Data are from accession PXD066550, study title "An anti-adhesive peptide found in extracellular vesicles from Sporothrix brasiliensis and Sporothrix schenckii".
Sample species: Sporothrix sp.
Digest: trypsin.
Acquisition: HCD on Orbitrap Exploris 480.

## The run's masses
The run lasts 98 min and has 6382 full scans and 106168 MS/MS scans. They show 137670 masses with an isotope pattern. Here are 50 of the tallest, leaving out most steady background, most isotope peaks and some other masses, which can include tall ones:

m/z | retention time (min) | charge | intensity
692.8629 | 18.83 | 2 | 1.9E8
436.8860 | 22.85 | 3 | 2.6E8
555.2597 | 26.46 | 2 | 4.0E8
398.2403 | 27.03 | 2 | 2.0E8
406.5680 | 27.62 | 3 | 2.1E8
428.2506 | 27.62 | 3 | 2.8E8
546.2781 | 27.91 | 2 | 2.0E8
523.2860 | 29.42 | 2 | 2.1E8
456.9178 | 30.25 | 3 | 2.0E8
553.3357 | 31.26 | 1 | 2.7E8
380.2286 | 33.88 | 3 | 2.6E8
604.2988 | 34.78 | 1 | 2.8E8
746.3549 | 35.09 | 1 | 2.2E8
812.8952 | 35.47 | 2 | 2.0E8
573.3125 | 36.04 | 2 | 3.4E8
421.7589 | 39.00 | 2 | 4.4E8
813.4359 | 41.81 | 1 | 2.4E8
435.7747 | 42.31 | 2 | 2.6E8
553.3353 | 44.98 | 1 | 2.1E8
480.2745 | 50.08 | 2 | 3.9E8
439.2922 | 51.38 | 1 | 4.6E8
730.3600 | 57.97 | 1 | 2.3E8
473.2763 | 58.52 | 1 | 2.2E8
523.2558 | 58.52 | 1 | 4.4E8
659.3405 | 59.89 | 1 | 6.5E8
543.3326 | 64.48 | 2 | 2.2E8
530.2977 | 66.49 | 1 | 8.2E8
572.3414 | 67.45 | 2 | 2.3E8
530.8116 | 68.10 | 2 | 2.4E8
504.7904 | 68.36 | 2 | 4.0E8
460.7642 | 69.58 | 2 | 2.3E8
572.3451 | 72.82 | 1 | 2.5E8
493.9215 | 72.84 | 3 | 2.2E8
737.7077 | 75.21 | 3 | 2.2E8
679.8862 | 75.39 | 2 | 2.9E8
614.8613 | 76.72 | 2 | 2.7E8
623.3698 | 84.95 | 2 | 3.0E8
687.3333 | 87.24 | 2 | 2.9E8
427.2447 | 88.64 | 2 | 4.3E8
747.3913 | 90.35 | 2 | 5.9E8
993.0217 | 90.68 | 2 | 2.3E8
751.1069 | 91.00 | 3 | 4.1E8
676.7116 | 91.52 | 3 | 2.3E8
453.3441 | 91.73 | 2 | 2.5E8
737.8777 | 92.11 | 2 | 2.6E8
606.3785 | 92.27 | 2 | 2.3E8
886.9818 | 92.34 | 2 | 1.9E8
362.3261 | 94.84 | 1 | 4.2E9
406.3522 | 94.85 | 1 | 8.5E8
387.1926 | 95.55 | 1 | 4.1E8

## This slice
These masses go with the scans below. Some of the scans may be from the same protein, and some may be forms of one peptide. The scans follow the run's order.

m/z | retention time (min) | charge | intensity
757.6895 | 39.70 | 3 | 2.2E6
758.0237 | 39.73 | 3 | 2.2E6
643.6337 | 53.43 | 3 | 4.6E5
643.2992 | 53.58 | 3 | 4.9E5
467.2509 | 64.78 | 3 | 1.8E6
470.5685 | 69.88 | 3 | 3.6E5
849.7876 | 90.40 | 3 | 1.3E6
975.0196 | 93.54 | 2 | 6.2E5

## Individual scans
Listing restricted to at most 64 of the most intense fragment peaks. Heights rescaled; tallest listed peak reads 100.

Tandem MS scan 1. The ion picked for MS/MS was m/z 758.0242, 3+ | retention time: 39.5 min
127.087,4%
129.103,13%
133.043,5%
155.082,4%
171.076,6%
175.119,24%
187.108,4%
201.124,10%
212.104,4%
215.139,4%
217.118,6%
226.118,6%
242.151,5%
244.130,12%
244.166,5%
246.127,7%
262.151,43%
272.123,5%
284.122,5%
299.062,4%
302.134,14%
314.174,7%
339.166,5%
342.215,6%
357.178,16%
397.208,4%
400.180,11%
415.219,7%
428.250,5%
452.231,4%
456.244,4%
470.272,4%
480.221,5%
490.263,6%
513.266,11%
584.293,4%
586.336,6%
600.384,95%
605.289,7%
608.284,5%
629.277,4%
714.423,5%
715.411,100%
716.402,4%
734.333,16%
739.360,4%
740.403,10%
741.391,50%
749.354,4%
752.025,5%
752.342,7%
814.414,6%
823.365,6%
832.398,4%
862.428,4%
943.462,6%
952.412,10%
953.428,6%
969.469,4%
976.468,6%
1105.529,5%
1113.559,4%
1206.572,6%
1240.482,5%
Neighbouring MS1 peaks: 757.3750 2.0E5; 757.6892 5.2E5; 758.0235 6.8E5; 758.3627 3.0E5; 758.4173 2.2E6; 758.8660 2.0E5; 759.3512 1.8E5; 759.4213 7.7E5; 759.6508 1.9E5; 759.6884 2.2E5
Top hit: DLNHQSQELTENKEDIDSR at M+1 - 99%
Source protein: RRM domain-containing protein (SEUCBS140593_000678, A0ABP0ARW2, Sporothrix eucalyptigena)
Ion assignments: {"y1": 175.119, "a2": 201.124, "y2": 262.151, "b4": 480.221, "y4": 490.263, "y5": 605.289, "b5": 608.284, "y6": 734.333, "b7": 823.365, "y14(2+)": 832.398, "y7": 862.428, "b8": 952.412, "y8": 976.468, "y10": 1206.572}

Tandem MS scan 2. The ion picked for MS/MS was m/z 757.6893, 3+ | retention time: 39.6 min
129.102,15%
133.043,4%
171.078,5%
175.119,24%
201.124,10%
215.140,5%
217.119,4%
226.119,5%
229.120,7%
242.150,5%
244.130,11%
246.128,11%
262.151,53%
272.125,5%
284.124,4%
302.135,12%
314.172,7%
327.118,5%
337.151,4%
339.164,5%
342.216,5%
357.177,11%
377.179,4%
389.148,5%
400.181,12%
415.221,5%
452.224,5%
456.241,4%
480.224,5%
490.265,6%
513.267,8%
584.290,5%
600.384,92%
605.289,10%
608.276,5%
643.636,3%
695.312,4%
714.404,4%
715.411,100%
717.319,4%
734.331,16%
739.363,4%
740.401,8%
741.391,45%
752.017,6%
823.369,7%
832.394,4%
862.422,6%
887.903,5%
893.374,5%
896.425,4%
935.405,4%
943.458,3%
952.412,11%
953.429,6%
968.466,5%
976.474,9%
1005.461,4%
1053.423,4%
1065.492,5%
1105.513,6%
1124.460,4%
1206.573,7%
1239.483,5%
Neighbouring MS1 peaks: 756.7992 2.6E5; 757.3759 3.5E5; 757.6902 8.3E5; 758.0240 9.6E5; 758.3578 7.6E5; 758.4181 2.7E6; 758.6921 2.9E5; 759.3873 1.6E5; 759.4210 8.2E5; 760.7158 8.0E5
Top hit: DLNHQSQELTENKEDIDSR - 99%
Source protein: RRM domain-containing protein (SEUCBS140593_000678, A0ABP0ARW2, Sporothrix eucalyptigena)
Ion assignments: {"y1": 175.119, "a2": 201.124, "b2": 229.120, "y2": 262.151, "y3": 377.179, "a4": 452.224, "b4": 480.224, "y4": 490.265, "y5": 605.289, "b5": 608.276, "y16(3+)": 643.636, "b6": 695.312, "y6": 734.331, "parent-NH3(3+)": 752.017, "b7": 823.369, "y14(2+)": 832.394, "y7": 862.422, "y15-NH3(2+)": 887.903, "y15(2+)": 896.425, "b8": 952.412, "y8": 976.474, "b17(2+)": 1005.461, "b9": 1065.492, "y9": 1105.513, "y10": 1206.573}

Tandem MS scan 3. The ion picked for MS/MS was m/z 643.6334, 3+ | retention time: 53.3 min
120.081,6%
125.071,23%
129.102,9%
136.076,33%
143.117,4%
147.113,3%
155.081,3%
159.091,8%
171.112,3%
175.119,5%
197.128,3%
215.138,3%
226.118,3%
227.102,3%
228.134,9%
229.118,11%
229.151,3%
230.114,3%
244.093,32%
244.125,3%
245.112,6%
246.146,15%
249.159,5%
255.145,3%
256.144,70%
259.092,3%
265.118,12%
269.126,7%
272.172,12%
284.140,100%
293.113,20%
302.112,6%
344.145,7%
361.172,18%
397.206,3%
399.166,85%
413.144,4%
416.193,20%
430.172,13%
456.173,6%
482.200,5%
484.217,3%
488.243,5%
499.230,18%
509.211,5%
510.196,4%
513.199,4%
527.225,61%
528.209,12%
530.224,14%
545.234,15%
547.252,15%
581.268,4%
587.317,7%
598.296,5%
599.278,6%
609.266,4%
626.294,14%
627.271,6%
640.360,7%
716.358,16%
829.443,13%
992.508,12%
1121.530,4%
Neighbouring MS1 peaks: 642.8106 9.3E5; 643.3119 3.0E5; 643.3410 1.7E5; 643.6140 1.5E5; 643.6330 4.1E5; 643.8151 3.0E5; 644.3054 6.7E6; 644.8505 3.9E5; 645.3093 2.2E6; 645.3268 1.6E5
Top hit: no peptide assigned

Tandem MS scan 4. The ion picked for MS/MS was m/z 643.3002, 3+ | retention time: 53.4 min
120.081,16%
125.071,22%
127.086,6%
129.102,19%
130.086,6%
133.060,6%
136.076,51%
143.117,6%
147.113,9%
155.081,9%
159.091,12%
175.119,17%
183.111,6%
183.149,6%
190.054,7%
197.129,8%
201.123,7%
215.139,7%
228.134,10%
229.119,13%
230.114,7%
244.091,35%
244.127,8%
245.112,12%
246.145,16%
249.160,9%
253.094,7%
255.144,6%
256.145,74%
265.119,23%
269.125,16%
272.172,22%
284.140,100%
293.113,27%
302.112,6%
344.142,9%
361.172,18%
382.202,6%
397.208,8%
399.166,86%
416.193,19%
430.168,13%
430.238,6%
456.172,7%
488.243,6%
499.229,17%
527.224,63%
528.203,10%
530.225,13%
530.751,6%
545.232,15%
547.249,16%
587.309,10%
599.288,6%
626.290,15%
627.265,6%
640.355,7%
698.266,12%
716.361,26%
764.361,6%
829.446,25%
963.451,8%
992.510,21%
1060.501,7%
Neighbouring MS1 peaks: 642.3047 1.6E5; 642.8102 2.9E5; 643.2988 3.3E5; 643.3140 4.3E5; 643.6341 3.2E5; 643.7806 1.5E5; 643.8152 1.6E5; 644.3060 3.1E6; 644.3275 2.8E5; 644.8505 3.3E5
Top hit: DHTTDQLGPGNDEYLPR - 90%
Source protein: Uncharacterized protein (SEUCBS140593_005698, A0ABP0BZJ7, Sporothrix eucalyptigena)
Ion assignments: {"immonium Y": 136.076, "y1": 175.119, "b2": 253.094, "y2-NH3": 255.144, "y2": 272.172, "y9(2+)": 530.751, "b6": 698.266, "y8": 963.451, "y9": 1060.501}

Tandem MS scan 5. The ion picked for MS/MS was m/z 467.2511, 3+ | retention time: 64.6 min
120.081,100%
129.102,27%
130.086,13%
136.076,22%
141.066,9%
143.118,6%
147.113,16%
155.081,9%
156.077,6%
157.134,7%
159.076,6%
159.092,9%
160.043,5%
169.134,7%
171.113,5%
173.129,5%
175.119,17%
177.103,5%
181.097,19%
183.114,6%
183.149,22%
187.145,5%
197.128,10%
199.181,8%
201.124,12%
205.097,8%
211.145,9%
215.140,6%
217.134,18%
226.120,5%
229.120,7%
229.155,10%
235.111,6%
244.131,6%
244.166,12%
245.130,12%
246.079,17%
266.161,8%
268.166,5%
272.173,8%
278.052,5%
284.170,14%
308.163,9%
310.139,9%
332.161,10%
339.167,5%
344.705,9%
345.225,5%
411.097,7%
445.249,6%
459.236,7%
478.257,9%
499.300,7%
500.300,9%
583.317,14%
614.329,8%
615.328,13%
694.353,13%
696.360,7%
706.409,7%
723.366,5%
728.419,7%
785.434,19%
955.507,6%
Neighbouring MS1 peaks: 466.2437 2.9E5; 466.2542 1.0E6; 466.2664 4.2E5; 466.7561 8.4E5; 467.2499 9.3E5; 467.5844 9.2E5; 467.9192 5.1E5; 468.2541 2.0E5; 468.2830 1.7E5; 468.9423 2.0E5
Top hit: IPFSPFQAEVHK - 90%
Source protein: Sphinganine kinase lcb4 (LCB4, A0ABP0CCZ7, Sporothrix eucalyptigena)
Ion assignments: {"immonium F": 120.081, "y1-H2O": 129.102, "y1-NH3": 130.086, "y1": 147.113, "a2": 183.149, "b2": 211.145, "y2-H2O": 266.161, "y2": 284.170, "int(PFS)": 332.161, "b4": 445.249, "y8(2+)": 478.257, "y5": 583.317, "y6-NH3": 694.353, "y8": 955.507}

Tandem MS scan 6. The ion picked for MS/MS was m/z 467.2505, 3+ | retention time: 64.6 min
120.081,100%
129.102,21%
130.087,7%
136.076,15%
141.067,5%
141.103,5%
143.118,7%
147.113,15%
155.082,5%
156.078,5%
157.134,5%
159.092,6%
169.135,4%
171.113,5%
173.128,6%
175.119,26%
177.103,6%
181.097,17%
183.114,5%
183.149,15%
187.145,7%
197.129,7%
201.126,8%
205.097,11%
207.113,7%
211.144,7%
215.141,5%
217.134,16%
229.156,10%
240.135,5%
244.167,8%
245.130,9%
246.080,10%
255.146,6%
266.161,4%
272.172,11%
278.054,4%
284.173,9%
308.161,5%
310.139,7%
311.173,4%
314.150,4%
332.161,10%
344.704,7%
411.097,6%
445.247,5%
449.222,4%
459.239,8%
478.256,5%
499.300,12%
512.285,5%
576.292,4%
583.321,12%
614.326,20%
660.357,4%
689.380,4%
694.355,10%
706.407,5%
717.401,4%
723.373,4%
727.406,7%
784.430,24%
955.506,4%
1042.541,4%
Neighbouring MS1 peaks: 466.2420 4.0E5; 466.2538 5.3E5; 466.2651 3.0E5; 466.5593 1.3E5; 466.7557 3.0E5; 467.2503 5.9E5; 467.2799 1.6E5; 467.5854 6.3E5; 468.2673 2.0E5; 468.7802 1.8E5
The same precursor as scan 5 and at about the same time. Recurring here: that scan's b2, b4, y1, y2, y5, y8 and y8(2+).
Top hit: IPFSPFQAEVHK - 99%
Source protein: Sphinganine kinase lcb4 (LCB4, A0ABP0CCZ7, Sporothrix eucalyptigena)
Ion assignments: {"immonium F": 120.081, "y1-H2O": 129.102, "y1-NH3": 130.087, "y1": 147.113, "a2": 183.149, "b2": 211.144, "y2-H2O": 266.161, "y2": 284.173, "int(PFS-H2O)": 314.150, "int(PFS)": 332.161, "b4": 445.247, "y8(2+)": 478.256, "y4": 512.285, "y5": 583.321, "y6-NH3": 694.355, "y8": 955.506, "y9": 1042.541}

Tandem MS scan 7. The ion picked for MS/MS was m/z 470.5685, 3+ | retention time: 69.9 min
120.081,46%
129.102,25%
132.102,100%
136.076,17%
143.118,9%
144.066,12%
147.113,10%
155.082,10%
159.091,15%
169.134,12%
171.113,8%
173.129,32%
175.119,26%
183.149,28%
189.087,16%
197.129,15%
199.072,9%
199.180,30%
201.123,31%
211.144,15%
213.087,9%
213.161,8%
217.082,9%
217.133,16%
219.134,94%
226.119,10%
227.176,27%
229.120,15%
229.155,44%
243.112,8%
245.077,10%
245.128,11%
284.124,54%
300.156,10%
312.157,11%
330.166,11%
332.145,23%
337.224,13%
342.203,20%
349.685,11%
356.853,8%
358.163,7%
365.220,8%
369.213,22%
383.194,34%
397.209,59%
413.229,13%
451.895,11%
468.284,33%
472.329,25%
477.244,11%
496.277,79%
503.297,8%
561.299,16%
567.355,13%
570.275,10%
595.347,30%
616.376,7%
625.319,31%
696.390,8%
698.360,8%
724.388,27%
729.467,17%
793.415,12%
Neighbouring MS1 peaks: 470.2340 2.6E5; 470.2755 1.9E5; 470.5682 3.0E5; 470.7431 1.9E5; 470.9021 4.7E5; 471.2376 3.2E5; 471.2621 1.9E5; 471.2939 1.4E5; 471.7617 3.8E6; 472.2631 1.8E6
Top hit: DTLFSFHAVSER at M+1 - 85%
Source protein: RNA cytidine acetyltransferase (NAT10, A0ABP0APL3, Sporothrix eucalyptigena)
Ion assignments: {"immonium F": 120.081, "y1": 175.119, "a2": 189.087, "b2-H2O": 199.072, "b2": 217.082, "b3-H2O": 312.157, "b3": 330.166, "y6(2+)": 349.685, "y5": 561.299, "y6": 698.360}

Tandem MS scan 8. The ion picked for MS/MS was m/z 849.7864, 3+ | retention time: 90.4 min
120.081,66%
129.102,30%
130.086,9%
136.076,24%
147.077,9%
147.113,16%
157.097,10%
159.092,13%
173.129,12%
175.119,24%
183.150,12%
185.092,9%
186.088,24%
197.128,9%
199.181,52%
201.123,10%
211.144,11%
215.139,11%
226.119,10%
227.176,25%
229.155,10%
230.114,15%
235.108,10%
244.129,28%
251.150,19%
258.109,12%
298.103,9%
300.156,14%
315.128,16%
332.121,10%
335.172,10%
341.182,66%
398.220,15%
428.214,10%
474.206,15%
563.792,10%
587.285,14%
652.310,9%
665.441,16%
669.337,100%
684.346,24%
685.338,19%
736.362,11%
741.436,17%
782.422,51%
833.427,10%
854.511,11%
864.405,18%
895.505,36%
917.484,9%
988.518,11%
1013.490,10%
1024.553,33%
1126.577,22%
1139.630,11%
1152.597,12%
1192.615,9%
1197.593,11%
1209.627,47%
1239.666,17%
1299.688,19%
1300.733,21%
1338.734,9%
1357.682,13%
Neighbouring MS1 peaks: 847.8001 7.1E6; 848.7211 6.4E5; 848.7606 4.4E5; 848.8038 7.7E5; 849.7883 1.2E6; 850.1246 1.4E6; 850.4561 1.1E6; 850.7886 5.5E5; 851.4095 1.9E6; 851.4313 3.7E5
Top hit: IIANQVEKDDLVGQEILPFSYR - 90%
Source protein: Uncharacterized protein (SEUCBS140593_005698, A0ABP0BZJ7, Sporothrix eucalyptigena)
Ion assignments: {"immonium F": 120.081, "int(VG-CO)": 129.102, "immonium Y": 136.076, "int(VG)": 157.097, "y1": 175.119, "int(LP-CO)": 183.150, "int(AN)": 186.088, "a2": 199.181, "int(LP)": 211.144, "b2": 227.176, "int(QE-CO)": 230.114, "int(FS)": 235.108, "int(KD)": 244.129, "int(QE)": 258.109, "int(GQE)": 315.128, "y5(2+)": 335.172, "int(GQEI)": 428.214, "b10(2+)": 563.792, "y5-NH3": 652.310, "y5": 669.337, "y6": 782.422, "y7": 895.505, "y8": 1024.553, "b10": 1126.577, "y10": 1209.627, "b11": 1239.666, "b12": 1338.734}

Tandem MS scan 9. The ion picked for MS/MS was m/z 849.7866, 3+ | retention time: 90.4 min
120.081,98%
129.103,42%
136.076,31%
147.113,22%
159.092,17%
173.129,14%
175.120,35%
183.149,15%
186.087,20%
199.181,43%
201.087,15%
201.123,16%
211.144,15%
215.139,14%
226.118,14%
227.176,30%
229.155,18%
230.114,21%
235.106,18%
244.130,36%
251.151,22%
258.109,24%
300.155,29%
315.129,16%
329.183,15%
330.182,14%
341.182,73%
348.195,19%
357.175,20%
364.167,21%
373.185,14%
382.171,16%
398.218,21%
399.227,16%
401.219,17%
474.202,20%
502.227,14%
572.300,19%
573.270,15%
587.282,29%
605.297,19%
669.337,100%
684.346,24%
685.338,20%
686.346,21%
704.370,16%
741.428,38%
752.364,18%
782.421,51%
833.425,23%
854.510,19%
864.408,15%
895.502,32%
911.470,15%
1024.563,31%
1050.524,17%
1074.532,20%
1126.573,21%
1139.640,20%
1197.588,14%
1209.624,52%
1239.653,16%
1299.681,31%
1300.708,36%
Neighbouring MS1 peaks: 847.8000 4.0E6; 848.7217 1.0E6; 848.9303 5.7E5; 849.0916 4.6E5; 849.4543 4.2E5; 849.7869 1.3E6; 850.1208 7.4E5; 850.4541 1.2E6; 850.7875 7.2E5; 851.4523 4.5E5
The same precursor as scan 8 and at about the same time. Shared peaks include scan 8's b2, b10, b11, y1, y5, y6, y7 and y10.
Top hit: IIANQVEKDDLVGQEILPFSYR - 90%
Source protein: Uncharacterized protein (SEUCBS140593_005698, A0ABP0BZJ7, Sporothrix eucalyptigena)
Ion assignments: {"immonium F": 120.081, "immonium Y": 136.076, "y1": 175.120, "a2": 199.181, "b2": 227.176, "int(GQE)": 315.129, "int(QVE)": 357.175, "y5": 669.337, "y6": 782.421, "y7": 895.502, "b10": 1126.573, "y10": 1209.624, "b11": 1239.653}

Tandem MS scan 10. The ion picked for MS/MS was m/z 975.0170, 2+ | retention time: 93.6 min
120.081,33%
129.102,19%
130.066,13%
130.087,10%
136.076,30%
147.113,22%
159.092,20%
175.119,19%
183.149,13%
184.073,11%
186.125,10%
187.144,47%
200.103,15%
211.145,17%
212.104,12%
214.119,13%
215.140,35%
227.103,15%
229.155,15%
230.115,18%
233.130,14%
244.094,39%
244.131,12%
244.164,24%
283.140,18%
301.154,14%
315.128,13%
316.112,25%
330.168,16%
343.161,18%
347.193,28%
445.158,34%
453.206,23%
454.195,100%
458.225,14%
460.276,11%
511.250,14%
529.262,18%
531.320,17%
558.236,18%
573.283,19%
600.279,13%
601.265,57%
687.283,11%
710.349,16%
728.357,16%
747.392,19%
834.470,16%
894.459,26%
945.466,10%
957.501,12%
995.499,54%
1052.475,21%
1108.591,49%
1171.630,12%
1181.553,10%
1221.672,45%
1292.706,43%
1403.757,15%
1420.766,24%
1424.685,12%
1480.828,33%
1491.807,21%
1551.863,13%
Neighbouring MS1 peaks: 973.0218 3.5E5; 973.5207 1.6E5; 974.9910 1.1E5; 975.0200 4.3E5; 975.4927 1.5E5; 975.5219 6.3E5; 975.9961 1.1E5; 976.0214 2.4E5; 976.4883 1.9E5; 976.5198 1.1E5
Top hit: TLDQAQALLTFTDALAEK - 99%
Source protein: RNA cytidine acetyltransferase (NAT10, A0ABP0APL3, Sporothrix eucalyptigena)
Ion assignments: {"immonium F": 120.081, "y1-H2O": 129.102, "y1-NH3": 130.087, "y1": 147.113, "a2": 187.144, "int(QA)": 200.103, "b2": 215.140, "int(DQ)": 244.094, "int(DQA)": 315.128, "b3": 330.168, "y3": 347.193, "b4": 458.225, "y4": 460.276, "b5-H2O": 511.250, "b5": 529.262, "y5": 531.320, "b7-H2O": 710.349, "b7": 728.357, "y7": 747.392, "y8": 894.459, "y9": 995.499, "y10": 1108.591, "y11": 1221.672, "y12": 1292.706, "y13-NH3": 1403.757, "y13": 1420.766, "y14": 1491.807}

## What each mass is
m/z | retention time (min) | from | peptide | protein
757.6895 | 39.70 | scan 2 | DLNHQSQELTENKEDIDSR | RRM domain-containing protein (A0ABP0ARW2)
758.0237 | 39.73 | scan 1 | DLNHQSQELTENKEDIDSR at M+1 | RRM domain-containing protein (A0ABP0ARW2)
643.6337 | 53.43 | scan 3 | unlabelled | -
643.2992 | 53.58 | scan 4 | DHTTDQLGPGNDEYLPR | Uncharacterized protein (A0ABP0BZJ7)
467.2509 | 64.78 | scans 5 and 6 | IPFSPFQAEVHK | LCB4
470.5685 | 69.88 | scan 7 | DTLFSFHAVSER at M+1 | NAT10
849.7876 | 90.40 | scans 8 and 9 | IIANQVEKDDLVGQEILPFSYR | Uncharacterized protein (A0ABP0BZJ7)
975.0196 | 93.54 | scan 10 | TLDQAQALLTFTDALAEK | NAT10

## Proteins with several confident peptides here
- Scans 4, 8 and 9: 2 peptides of Uncharacterized protein (SEUCBS140593_005698, A0ABP0BZJ7, Sporothrix eucalyptigena). These scans cover residues 77-93 and 158-179 of its 545 residues.
- Scans 7 and 10: 2 peptides of RNA cytidine acetyltransferase (NAT10, A0ABP0APL3, Sporothrix eucalyptigena). These scans cover residues 276-293 and 553-564 of its 1150 residues.